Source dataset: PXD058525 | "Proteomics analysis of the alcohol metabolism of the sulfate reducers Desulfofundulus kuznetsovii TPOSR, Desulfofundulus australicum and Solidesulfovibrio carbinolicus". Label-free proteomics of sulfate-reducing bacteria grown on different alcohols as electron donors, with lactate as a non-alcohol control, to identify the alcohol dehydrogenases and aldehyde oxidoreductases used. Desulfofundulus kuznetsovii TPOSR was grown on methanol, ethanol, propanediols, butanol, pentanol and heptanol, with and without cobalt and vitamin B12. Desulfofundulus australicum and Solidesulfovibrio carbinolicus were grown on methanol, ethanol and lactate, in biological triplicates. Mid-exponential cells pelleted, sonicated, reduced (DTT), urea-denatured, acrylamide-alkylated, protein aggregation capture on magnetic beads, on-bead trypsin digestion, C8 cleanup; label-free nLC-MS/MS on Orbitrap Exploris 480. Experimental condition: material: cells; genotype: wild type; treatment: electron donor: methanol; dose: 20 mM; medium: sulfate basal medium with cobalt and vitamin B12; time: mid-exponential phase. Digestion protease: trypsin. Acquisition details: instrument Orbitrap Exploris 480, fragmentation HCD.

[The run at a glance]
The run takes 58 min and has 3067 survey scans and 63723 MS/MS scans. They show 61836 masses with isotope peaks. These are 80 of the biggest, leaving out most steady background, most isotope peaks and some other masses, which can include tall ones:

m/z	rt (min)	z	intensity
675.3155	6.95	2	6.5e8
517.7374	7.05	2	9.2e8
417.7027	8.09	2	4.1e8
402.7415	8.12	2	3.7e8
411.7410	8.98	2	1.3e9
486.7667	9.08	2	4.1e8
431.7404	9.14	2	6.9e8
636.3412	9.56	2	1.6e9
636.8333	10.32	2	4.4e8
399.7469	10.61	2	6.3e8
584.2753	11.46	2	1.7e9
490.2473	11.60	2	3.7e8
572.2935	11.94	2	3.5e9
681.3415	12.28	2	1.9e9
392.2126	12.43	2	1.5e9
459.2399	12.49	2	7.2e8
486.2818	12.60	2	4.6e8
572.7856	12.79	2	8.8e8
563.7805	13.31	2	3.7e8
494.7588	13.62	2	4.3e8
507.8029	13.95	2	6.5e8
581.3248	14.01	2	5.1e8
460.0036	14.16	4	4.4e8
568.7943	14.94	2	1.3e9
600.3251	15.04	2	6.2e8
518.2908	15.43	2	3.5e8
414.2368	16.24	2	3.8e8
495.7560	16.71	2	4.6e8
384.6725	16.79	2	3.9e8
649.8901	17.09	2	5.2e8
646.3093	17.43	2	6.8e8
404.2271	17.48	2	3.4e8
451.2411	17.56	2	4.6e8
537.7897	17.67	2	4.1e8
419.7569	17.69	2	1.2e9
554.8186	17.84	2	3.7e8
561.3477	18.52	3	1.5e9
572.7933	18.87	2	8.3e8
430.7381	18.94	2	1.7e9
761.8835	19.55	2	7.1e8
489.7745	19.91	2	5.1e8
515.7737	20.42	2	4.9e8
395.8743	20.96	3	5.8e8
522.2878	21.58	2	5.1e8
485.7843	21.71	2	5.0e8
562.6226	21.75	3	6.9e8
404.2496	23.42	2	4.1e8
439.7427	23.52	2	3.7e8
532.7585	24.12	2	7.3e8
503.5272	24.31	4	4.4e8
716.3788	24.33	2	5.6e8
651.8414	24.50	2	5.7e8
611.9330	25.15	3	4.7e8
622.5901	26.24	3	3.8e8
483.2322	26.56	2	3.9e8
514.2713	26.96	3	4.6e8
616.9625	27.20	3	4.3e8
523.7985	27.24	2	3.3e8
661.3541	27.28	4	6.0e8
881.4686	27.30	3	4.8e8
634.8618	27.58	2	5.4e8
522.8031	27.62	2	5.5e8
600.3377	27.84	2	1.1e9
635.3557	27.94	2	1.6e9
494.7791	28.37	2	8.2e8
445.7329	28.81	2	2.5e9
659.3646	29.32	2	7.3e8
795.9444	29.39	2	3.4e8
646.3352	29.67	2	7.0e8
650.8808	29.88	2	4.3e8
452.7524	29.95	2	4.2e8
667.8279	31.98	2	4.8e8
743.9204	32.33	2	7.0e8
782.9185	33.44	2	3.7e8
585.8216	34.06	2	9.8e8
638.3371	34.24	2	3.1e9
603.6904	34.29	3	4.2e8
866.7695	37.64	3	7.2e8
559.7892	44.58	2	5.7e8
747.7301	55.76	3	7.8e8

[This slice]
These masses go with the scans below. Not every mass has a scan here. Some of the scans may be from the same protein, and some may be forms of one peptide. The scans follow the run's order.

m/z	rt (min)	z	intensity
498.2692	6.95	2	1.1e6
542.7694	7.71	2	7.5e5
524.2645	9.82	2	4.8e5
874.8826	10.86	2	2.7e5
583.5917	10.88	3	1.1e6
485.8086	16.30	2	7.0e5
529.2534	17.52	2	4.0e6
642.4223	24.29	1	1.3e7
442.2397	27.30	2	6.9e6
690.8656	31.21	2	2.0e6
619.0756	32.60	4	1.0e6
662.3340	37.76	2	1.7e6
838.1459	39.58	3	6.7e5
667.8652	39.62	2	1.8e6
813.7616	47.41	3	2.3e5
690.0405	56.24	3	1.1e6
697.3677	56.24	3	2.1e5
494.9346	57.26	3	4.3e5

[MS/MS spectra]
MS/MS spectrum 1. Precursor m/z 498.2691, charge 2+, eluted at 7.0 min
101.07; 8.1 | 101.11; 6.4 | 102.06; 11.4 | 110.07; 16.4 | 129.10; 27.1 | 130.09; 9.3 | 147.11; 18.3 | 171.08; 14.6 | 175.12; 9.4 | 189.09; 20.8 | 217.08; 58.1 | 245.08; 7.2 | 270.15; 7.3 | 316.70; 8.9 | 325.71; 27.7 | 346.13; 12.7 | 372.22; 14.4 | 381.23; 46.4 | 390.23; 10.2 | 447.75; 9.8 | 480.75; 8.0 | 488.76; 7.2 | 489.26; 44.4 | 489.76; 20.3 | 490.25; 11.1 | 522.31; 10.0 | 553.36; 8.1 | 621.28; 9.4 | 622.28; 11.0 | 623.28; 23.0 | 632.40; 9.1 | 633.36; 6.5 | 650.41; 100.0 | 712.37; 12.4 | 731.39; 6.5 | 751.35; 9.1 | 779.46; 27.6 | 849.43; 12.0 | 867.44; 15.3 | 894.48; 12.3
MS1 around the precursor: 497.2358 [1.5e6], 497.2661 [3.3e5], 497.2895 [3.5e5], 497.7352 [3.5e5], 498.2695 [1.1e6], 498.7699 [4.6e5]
Sequences that fit:
#1 TDEPLRHK [confident]
Source protein: 3-dehydroquinate dehydratase (aroQ, A0A4P6HKV9, Solidesulfovibrio carbinolicus)
Assigned peaks: 147.11 [y_1] | 553.36 [y_4] | 650.41 [y_5] | 325.71 [y_5^2+] | 779.46 [y_6] | 390.23 [y_6^2+] | 894.48 [y_7] | 447.75 [y_7^2+] | 217.08 [b_2] | 346.13 [b_3] | 712.37 [b_6] | 849.43 [b_7] | 129.10 [y_1-H2O] | 130.09 [y_1-NH3] | 381.23 [y_6-H2O^2+] | 189.09 [a_2] | 489.26 [precursor-H2O^2+] | 489.76 [precursor-NH3^2+] | 245.08 [int. DE] | 101.11 [imm. K] | 102.06 [imm. E] | 110.07 [imm. H]

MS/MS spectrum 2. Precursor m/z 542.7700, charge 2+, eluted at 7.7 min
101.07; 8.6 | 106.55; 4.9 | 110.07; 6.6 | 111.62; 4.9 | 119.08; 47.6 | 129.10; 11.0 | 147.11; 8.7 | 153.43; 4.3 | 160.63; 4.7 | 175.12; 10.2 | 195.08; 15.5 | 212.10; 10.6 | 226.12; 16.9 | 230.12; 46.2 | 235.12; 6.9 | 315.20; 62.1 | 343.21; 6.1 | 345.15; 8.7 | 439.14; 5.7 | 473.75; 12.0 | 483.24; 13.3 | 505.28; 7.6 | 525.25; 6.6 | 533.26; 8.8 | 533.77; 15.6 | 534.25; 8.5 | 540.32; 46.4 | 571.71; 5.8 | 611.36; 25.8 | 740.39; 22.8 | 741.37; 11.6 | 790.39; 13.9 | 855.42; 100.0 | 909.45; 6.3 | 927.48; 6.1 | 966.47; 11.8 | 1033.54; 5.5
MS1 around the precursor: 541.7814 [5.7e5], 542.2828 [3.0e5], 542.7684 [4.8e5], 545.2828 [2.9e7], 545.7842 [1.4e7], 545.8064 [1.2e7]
Sequences that fit:
#1 TQDEAPQPAK [confident]
Source protein: 4Fe-4S ferredoxin (C3Y92_04120, A0A4P6HKP9, Solidesulfovibrio carbinolicus)
Assigned peaks: 147.11 [y_1] | 315.20 [y_3] | 540.32 [y_5] | 611.36 [y_6] | 740.39 [y_7] | 855.42 [y_8] | 230.12 [b_2] | 345.15 [b_3] | 129.10 [y_1-H2O] | 966.47 [y_9-NH3] | 483.24 [y_9-H2O^2+] | 212.10 [b_2-H2O] | 533.77 [precursor-H2O^2+] | 534.25 [precursor-NH3^2+] | 226.12 [int. PQ] | 101.07 [imm. Q]

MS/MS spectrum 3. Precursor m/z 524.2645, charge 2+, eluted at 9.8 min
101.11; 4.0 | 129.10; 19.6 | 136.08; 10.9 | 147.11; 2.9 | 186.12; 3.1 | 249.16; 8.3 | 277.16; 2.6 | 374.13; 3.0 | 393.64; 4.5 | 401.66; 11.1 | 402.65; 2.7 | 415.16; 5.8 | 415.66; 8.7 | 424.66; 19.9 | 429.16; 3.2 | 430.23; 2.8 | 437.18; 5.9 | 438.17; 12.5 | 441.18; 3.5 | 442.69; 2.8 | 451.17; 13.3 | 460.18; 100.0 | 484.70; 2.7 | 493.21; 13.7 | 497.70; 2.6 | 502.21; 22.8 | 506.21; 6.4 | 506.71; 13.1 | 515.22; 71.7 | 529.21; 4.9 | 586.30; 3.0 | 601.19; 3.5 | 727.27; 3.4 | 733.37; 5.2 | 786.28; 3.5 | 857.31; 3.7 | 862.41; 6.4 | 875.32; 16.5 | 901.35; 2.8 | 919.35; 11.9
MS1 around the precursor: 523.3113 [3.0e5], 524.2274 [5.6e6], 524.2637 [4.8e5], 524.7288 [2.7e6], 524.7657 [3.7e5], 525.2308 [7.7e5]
Sequences that fit:
#1 GKEFADQPR [fairly confident]
Source protein: Type II toxin-antitoxin system death-on-curing family toxin (C3Y92_00395, A0A4V0YQC1, Solidesulfovibrio carbinolicus)
Assigned peaks: 586.30 [y_5] | 733.37 [y_6] | 862.41 [y_7] | 186.12 [b_2] | 101.11 [imm. K]

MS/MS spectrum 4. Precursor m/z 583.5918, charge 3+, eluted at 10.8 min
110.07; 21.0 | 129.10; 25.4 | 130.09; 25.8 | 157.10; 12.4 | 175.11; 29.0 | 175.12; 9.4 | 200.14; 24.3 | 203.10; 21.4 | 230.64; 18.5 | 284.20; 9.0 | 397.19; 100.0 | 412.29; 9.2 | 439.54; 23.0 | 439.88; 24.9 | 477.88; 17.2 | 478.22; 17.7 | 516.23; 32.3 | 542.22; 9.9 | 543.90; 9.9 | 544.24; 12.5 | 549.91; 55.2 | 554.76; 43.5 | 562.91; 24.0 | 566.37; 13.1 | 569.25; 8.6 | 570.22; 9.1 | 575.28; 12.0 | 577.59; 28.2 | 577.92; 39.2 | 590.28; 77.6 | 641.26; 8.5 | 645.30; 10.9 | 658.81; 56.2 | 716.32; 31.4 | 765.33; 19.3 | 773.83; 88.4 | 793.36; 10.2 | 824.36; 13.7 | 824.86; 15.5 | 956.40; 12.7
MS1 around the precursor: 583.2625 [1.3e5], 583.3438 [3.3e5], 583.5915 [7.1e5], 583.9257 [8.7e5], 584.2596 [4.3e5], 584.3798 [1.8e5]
Sequences that fit:
#1 TTDDHATVDMSDRER [confident]
Source protein: 5'-deoxynucleotidase (C3Y92_02985, A0A4P6HK82, Solidesulfovibrio carbinolicus)
Assigned peaks: 230.64 [y_3^2+] | 793.36 [y_6] | 397.19 [y_6^2+] | 554.76 [y_9^2+] | 590.28 [y_10^2+] | 658.81 [y_11^2+] | 716.32 [y_12^2+] | 477.88 [y_12^3+] | 773.83 [y_13^2+] | 516.23 [y_13^3+] | 824.36 [y_14^2+] | 549.91 [y_14^3+] | 203.10 [b_2] | 570.22 [b_5] | 641.26 [b_6] | 956.40 [b_9] | 645.30 [y_5-NH3] | 175.11 [a_2] | 542.22 [a_5] | 577.59 [precursor-H2O^3+] | 110.07 [imm. H] | 478.22 [y_12^3+ isotope] | 577.92 [precursor-H2O^3+ isotope] | 824.86 [y_14^2+ isotope]

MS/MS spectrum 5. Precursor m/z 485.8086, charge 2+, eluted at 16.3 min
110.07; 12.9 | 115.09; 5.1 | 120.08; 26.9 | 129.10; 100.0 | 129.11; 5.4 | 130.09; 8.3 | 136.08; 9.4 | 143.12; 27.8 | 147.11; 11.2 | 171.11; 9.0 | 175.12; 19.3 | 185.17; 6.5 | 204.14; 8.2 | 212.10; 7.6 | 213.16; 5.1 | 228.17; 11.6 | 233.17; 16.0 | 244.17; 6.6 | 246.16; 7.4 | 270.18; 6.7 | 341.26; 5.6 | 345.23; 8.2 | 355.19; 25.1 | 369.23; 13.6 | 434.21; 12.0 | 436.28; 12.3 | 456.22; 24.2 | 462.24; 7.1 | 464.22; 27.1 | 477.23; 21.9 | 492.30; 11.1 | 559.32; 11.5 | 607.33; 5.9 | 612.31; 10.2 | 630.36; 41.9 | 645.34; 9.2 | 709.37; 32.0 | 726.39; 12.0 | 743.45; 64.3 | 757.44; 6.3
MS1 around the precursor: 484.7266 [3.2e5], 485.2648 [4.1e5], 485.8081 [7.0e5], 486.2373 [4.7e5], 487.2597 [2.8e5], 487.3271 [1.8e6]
Sequences that fit:
#1 VKIAGDIVR [confident]
Source protein: 4Fe-4S ferredoxin (C3Y92_04120, A0A4P6HKP9, Solidesulfovibrio carbinolicus)
Assigned peaks: 175.12 [y_1] | 559.32 [y_5] | 630.36 [y_6] | 743.45 [y_7] | 436.28 [y_8^2+] | 228.17 [b_2] | 341.26 [b_3] | 129.11 [imm. R]

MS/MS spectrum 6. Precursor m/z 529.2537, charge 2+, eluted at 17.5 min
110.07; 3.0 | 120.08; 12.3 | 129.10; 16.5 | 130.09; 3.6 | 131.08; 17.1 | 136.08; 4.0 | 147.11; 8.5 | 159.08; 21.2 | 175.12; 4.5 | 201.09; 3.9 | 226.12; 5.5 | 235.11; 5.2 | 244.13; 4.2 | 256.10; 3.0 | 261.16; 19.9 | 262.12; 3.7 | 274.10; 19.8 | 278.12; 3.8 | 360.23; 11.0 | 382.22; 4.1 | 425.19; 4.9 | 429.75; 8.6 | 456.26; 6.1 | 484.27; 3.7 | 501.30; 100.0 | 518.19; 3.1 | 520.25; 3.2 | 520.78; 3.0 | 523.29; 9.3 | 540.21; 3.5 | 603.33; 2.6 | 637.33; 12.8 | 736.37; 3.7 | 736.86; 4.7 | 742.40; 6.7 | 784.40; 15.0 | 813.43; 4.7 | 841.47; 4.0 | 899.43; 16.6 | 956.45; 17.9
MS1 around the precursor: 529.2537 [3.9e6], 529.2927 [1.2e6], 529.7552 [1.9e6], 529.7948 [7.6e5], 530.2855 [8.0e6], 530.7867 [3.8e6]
Sequences that fit:
#1 TGDFNYVNK [confident]
Source protein: 5'-deoxynucleotidase (C3Y92_02985, A0A4P6HK82, Solidesulfovibrio carbinolicus)
Assigned peaks: 147.11 [y_1] | 261.16 [y_2] | 360.23 [y_3] | 523.29 [y_4] | 637.33 [y_5] | 784.40 [y_6] | 899.43 [y_7] | 956.45 [y_8] | 159.08 [b_2] | 274.10 [b_3] | 129.10 [y_1-H2O] | 130.09 [y_1-NH3] | 244.13 [y_2-NH3] | 256.10 [b_3-H2O] | 518.19 [b_5-NH3] | 131.08 [a_2] | 520.25 [precursor-H2O^2+] | 262.12 [int. FN] | 278.12 [int. NY] | 425.19 [int. FNY] | 540.21 [int. DFNY] | 120.08 [imm. F] | 136.08 [imm. Y]

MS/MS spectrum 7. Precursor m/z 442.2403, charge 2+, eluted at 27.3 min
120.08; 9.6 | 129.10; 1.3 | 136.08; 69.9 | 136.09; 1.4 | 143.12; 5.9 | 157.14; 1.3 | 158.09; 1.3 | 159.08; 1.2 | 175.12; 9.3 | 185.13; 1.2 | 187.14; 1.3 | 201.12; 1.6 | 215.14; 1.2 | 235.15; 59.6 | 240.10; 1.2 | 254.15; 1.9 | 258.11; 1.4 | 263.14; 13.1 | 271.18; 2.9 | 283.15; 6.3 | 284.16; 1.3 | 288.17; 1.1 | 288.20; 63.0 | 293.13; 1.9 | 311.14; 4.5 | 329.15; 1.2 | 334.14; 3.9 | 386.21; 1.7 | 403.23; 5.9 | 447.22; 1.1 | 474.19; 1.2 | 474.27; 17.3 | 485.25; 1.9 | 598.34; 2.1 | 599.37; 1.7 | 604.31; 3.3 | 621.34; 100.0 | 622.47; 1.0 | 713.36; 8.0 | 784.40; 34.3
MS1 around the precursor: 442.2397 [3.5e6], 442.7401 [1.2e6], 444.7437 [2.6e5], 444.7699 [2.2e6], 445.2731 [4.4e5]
Sequences that fit:
#1 VYFADLR [confident]
Source protein: 4Fe-4S ferredoxin (C3Y92_04120, A0A4P6HKP9, Solidesulfovibrio carbinolicus)
Assigned peaks: 175.12 [y_1] | 288.20 [y_2] | 403.23 [y_3] | 474.27 [y_4] | 621.34 [y_5] | 784.40 [y_6] | 263.14 [b_2] | 158.09 [y_1-NH3] | 271.18 [y_2-NH3] | 386.21 [y_3-NH3] | 604.31 [y_5-NH3] | 235.15 [a_2] | 283.15 [int. YF-CO] | 311.14 [int. YF] | 334.14 [int. FAD] | 447.22 [int. FADL] | 120.08 [imm. F] | 136.08 [imm. Y]

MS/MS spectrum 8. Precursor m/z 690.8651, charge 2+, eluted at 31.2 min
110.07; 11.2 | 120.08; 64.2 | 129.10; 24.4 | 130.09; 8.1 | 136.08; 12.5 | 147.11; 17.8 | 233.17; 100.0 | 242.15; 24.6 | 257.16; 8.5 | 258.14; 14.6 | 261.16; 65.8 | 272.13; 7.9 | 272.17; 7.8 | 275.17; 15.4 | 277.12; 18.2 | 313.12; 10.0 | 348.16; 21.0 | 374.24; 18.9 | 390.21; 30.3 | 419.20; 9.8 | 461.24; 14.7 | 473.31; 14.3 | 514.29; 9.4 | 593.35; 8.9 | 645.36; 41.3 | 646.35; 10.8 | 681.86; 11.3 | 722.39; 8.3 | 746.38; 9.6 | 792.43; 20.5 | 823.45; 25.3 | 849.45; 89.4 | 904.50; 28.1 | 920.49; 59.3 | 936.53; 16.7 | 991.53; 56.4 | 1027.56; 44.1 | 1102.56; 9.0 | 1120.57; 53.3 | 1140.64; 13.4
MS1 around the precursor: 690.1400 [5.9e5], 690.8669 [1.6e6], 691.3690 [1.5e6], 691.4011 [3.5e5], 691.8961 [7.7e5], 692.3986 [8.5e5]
Sequences that fit:
#1 LFEAAGFGDVVQK [confident]
Source protein: 4Fe-4S ferredoxin (C3Y92_04120, A0A4P6HKP9, Solidesulfovibrio carbinolicus)
Assigned peaks: 147.11 [y_1] | 275.17 [y_2] | 374.24 [y_3] | 473.31 [y_4] | 645.36 [y_6] | 792.43 [y_7] | 849.45 [y_8] | 920.49 [y_9] | 991.53 [y_10] | 1120.57 [y_11] | 261.16 [b_2] | 390.21 [b_3] | 461.24 [b_4] | 129.10 [y_1-H2O] | 130.09 [y_1-NH3] | 257.16 [y_2-H2O] | 258.14 [y_2-NH3] | 1102.56 [y_11-H2O] | 233.17 [a_2] | 681.86 [precursor-H2O^2+] | 272.13 [int. EAA] | 277.12 [int. FE] | 348.16 [int. FEA] | 419.20 [int. FEAA] | 120.08 [imm. F]

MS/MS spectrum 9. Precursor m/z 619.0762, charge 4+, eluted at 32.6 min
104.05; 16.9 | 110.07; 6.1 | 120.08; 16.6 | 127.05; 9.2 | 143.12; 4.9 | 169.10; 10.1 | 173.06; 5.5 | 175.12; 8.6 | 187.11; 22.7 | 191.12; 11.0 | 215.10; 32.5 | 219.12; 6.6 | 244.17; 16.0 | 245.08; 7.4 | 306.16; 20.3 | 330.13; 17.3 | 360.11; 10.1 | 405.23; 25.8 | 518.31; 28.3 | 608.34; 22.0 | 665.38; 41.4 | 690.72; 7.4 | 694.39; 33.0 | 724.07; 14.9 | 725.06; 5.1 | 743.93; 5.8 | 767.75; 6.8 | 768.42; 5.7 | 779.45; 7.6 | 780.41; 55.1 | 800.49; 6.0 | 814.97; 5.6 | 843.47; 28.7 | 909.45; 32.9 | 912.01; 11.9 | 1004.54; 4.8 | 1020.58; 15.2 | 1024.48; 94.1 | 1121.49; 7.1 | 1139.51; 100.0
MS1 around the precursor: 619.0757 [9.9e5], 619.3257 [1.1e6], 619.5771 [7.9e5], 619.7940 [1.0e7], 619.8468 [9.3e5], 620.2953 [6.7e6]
Sequences that fit:
#1 GDMTFVHGAAVGLGRPEYELVRV [fairly confident]
Source protein: 4Fe-4S ferredoxin (C3Y92_04120, A0A4P6HKP9, Solidesulfovibrio carbinolicus)
Assigned peaks: 1004.54 [y_8] | 694.39 [y_12^2+] | 743.93 [y_13^2+] | 779.45 [y_14^2+] | 814.97 [y_15^2+] | 843.47 [y_16^2+] | 912.01 [y_17^2+] | 608.34 [y_17^3+] | 724.07 [y_20^3+] | 767.75 [y_21^3+] | 173.06 [b_2] | 104.05 [imm. M] | 110.07 [imm. H] | 120.08 [imm. F]
Probable second peptide in the scan: VDDEDFLVMR [z=2] - 175.12 [y_1] | 215.10 [b_2] | 306.16 [y_2] | 330.13 [b_3] | 405.23 [y_3] | 518.31 [y_4] | 665.38 [y_5] | 780.41 [y_6] | 909.45 [y_7] | 1024.48 [y_8] | 1139.51 [y_9]

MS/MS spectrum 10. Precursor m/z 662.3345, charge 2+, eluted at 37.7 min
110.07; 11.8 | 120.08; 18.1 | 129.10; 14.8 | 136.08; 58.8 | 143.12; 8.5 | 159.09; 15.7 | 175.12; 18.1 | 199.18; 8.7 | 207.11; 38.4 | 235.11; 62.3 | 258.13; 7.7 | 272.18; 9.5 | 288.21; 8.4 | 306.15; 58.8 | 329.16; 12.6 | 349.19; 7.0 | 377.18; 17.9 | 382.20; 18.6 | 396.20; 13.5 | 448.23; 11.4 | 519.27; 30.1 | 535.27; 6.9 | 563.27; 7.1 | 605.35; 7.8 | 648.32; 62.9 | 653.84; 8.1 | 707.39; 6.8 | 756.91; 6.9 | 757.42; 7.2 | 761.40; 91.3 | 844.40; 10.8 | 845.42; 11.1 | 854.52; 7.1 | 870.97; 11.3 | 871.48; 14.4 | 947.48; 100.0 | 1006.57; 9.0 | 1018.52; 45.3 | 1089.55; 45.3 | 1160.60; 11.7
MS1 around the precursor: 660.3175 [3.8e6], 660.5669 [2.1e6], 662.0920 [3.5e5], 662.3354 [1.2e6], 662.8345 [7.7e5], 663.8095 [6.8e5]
Sequences that fit:
#1 YAAAWIEAAMAR [confident]
Source protein: 5'-deoxynucleotidase (C3Y92_02985, A0A4P6HK82, Solidesulfovibrio carbinolicus)
Assigned peaks: 175.12 [y_1] | 448.23 [y_4] | 519.27 [y_5] | 648.32 [y_6] | 761.40 [y_7] | 947.48 [y_8] | 1018.52 [y_9] | 1089.55 [y_10] | 1160.60 [y_11] | 235.11 [b_2] | 306.15 [b_3] | 377.18 [b_4] | 563.27 [b_5] | 207.11 [a_2] | 349.19 [a_4] | 535.27 [a_5] | 258.13 [int. AW] | 329.16 [int. AAW] | 136.08 [imm. Y] | 159.09 [imm. W]

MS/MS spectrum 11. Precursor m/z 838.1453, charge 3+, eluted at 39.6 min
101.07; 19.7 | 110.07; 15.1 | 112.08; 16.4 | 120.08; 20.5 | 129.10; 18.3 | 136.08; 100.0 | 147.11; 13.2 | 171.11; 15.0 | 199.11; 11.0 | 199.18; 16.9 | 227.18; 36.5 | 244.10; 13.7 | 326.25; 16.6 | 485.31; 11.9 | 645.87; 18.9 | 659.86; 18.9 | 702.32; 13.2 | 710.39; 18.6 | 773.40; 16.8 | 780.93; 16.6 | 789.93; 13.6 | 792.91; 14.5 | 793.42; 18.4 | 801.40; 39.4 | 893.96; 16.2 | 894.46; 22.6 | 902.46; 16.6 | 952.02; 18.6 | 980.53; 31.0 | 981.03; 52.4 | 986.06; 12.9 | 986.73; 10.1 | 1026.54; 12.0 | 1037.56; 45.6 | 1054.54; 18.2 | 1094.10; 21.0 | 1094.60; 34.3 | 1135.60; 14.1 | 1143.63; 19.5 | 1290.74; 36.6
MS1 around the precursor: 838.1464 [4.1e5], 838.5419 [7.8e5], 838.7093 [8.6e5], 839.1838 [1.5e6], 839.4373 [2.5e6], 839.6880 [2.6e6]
Sequences that fit:
#1 ILVLNGPNLGFIGVRQPEIYGSR [fairly confident]
Source protein: 3-dehydroquinate dehydratase (aroQ, A0A4P6HKV9, Solidesulfovibrio carbinolicus)
Assigned peaks: 789.93 [y_14^2+] | 952.02 [y_17^2+] | 980.53 [y_18^2+] | 1037.56 [y_19^2+] | 1094.10 [y_20^2+] | 1143.63 [y_21^2+] | 227.18 [b_2] | 326.25 [b_3] | 780.93 [y_14-H2O^2+] | 199.18 [a_2] | 171.11 [int. LG] | 101.07 [imm. Q] | 120.08 [imm. F] | 136.08 [imm. Y] | 981.03 [y_18^2+ isotope] | 1094.60 [y_20^2+ isotope]

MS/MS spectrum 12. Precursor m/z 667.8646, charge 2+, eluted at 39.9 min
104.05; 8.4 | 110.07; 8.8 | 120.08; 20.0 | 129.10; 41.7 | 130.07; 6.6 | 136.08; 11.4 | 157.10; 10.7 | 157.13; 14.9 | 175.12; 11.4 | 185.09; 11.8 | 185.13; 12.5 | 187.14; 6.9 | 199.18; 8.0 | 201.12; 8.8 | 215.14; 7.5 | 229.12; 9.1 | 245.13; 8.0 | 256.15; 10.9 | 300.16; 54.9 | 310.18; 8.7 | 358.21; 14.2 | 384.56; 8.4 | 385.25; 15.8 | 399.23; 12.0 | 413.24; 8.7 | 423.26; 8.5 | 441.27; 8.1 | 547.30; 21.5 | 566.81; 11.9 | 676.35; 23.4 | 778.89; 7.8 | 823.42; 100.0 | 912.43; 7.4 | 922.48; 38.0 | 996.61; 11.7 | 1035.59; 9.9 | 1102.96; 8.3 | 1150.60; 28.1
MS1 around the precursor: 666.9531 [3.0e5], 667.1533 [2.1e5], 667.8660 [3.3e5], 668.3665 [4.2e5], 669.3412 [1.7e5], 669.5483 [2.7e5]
Sequences that fit:
#1 LADLVFEAGMLR [confident]
Source protein: 5'-deoxynucleotidase (C3Y92_02985, A0A4P6HK82, Solidesulfovibrio carbinolicus)
Assigned peaks: 175.12 [y_1] | 547.30 [y_5] | 676.35 [y_6] | 823.42 [y_7] | 922.48 [y_8] | 1035.59 [y_9] | 1150.60 [y_10] | 185.13 [b_2] | 300.16 [b_3] | 413.24 [b_4] | 157.13 [a_2] | 385.25 [a_4] | 201.12 [int. DL-CO] | 229.12 [int. DL] | 245.13 [int. ML] | 399.23 [int. ADLV] | 104.05 [imm. M] | 120.08 [imm. F]

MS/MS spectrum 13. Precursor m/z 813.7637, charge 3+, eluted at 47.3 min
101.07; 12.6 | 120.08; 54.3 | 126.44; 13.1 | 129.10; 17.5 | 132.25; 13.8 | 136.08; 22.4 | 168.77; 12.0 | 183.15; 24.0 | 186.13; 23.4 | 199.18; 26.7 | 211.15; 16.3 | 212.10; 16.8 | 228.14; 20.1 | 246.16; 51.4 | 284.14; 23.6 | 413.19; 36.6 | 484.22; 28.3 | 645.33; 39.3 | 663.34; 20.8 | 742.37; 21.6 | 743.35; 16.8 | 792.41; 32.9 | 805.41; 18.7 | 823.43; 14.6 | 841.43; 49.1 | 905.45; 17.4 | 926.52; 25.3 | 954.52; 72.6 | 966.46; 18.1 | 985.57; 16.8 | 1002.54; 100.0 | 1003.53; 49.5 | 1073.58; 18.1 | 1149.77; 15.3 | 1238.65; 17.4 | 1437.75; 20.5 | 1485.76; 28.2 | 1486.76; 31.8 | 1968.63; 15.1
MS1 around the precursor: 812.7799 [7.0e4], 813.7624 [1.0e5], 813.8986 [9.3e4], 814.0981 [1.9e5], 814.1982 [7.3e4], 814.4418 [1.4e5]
Sequences that fit:
#1 VRDGWQVLPWEAPLFGVAGDAR [fairly confident]
Source protein: Esterase (C3Y92_08970, A0A4P6I0S3, Solidesulfovibrio carbinolicus)
Assigned peaks: 246.16 [y_2] | 645.33 [y_7] | 792.41 [y_8] | 1002.54 [y_10] | 1073.58 [y_11] | 1485.76 [y_14] | 742.37 [b_6] | 841.43 [b_7] | 954.52 [b_8] | 1437.75 [b_12] | 823.43 [b_7-H2O] | 926.52 [a_8] | 183.15 [int. LP-CO] | 211.15 [int. LP] | 228.14 [int. QV] | 284.14 [int. PW] | 413.19 [int. PWE] | 484.22 [int. PWEA] | 101.07 [imm. Q] | 120.08 [imm. F] | 1486.76 [y_14 isotope]

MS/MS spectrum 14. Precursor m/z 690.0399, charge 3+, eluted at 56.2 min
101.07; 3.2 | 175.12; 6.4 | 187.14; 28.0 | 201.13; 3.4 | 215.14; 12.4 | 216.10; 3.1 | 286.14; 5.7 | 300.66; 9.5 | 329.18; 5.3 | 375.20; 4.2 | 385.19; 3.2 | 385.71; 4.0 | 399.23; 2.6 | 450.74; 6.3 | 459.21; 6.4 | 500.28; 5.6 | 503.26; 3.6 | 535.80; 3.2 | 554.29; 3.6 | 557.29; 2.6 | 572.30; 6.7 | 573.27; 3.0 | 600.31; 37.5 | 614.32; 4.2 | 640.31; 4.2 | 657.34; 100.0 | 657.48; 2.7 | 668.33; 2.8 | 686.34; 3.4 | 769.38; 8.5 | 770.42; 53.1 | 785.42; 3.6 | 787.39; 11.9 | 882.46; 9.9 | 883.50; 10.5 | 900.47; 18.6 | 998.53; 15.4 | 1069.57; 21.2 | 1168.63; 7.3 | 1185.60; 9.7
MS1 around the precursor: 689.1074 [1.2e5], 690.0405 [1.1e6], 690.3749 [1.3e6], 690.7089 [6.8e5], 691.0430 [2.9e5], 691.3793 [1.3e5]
Sequences that fit:
#1 TIEDLSQLVADILGPQAER [confident]
Source protein: 3-dehydroquinate dehydratase (aroQ, A0A4P6HKV9, Solidesulfovibrio carbinolicus)
Assigned peaks: 175.12 [y_1] | 375.20 [y_3] | 503.26 [y_4] | 600.31 [y_5] | 300.66 [y_5^2+] | 657.34 [y_6] | 770.42 [y_7] | 385.71 [y_7^2+] | 883.50 [y_8] | 998.53 [y_9] | 1069.57 [y_10] | 1168.63 [y_11] | 215.14 [b_2] | 459.21 [b_4] | 572.30 [b_5] | 787.39 [b_7] | 900.47 [b_8] | 1185.60 [b_11] | 640.31 [y_6-NH3] | 554.29 [b_5-H2O] | 769.38 [b_7-H2O] | 882.46 [b_8-H2O] | 187.14 [a_2] | 201.13 [int. LS] | 216.10 [int. SQ] | 286.14 [int. VAD] | 399.23 [int. LVAD] | 101.07 [imm. Q]

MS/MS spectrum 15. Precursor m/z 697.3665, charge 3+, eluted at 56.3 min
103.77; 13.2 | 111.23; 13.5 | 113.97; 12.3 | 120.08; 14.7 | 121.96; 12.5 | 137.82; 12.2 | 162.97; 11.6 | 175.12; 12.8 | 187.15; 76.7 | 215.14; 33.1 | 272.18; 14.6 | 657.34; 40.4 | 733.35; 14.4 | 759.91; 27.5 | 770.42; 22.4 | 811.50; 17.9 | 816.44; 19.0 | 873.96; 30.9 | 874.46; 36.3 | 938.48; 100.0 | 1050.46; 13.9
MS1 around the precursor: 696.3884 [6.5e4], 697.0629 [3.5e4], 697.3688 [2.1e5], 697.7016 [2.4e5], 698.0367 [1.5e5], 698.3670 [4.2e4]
Sequences that fit:
#1 TIEDLSQLVADILGPQAER with a sodium ion in place of a proton (+21.982 Da); the site is not settled [tentative]
Source protein: 3-dehydroquinate dehydratase (aroQ, A0A4P6HKV9, Solidesulfovibrio carbinolicus), if the peptide is right
Assigned peaks: 175.12 [y_1] | 657.34 [y_6] | 770.42 [y_7] | 759.91 [y_14^2+] | 816.44 [y_15^2+] | 873.96 [y_16^2+] | 938.48 [y_17^2+] | 215.14 [b_2] | 187.15 [a_2] | 874.46 [y_16^2+ isotope]

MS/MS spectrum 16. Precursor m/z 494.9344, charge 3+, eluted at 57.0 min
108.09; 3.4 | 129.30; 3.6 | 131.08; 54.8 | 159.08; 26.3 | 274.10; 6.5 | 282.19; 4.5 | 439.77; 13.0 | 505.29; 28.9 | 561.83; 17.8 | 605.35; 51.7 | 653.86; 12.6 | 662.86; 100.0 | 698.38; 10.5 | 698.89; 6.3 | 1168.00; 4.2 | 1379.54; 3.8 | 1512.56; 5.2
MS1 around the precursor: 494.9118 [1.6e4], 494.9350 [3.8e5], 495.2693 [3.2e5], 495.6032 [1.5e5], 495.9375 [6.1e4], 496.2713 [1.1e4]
Sequences that fit: not identified

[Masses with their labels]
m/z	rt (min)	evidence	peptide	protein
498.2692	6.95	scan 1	TDEPLRHK	aroQ
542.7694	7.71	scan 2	TQDEAPQPAK	4Fe-4S ferredoxin (A0A4P6HKP9)
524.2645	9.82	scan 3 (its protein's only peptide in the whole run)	GKEFADQPR	Type II toxin-antitoxin system death-on-curing family toxin (A0A4V0YQC1) (rests on one peptide)
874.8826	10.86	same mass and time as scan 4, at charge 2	TTDDHATVDMSDRER	5'-deoxynucleotidase (A0A4P6HK82)
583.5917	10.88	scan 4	TTDDHATVDMSDRER	5'-deoxynucleotidase (A0A4P6HK82)
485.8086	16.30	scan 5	VKIAGDIVR	4Fe-4S ferredoxin (A0A4P6HKP9)
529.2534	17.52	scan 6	TGDFNYVNK	5'-deoxynucleotidase (A0A4P6HK82)
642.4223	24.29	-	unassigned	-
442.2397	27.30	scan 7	VYFADLR	4Fe-4S ferredoxin (A0A4P6HKP9)
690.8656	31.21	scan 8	LFEAAGFGDVVQK	4Fe-4S ferredoxin (A0A4P6HKP9)
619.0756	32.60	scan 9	GDMTFVHGAAVGLGRPEYELVRV	4Fe-4S ferredoxin (A0A4P6HKP9)
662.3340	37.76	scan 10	YAAAWIEAAMAR	5'-deoxynucleotidase (A0A4P6HK82)
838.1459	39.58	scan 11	ILVLNGPNLGFIGVRQPEIYGSR	aroQ
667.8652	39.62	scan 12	LADLVFEAGMLR	5'-deoxynucleotidase (A0A4P6HK82)
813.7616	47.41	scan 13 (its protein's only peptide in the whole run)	VRDGWQVLPWEAPLFGVAGDAR	Esterase (A0A4P6I0S3) (rests on one peptide)
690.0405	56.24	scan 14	TIEDLSQLVADILGPQAER	aroQ
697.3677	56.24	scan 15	TIEDLSQLVADILGPQAER + a sodium ion in place of a proton (+21.982 Da) (site open) (only a guess)	aroQ, if the peptide is right
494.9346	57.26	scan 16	unassigned	-

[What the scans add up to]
- Scans 1, 11 and 14: 3 peptides of 3-dehydroquinate dehydratase (aroQ, A0A4P6HKV9, Solidesulfovibrio carbinolicus). These scans cover residues 6-47 and 113-120 of its 157 residues. Scan 15 may belong here too.
- Scans 2, 5, 7, 8 and 9: 5 peptides of 4Fe-4S ferredoxin (C3Y92_04120, A0A4P6HKP9, Solidesulfovibrio carbinolicus). These scans cover residues 2-18, 33-45, 144-152 and 353-375 of its 375 residues.
- Scans 4, 6, 10 and 12: 4 peptides of 5'-deoxynucleotidase (C3Y92_02985, A0A4P6HK82, Solidesulfovibrio carbinolicus). These scans cover residues 2-16, 20-31, 87-95 and 159-170 of its 211 residues.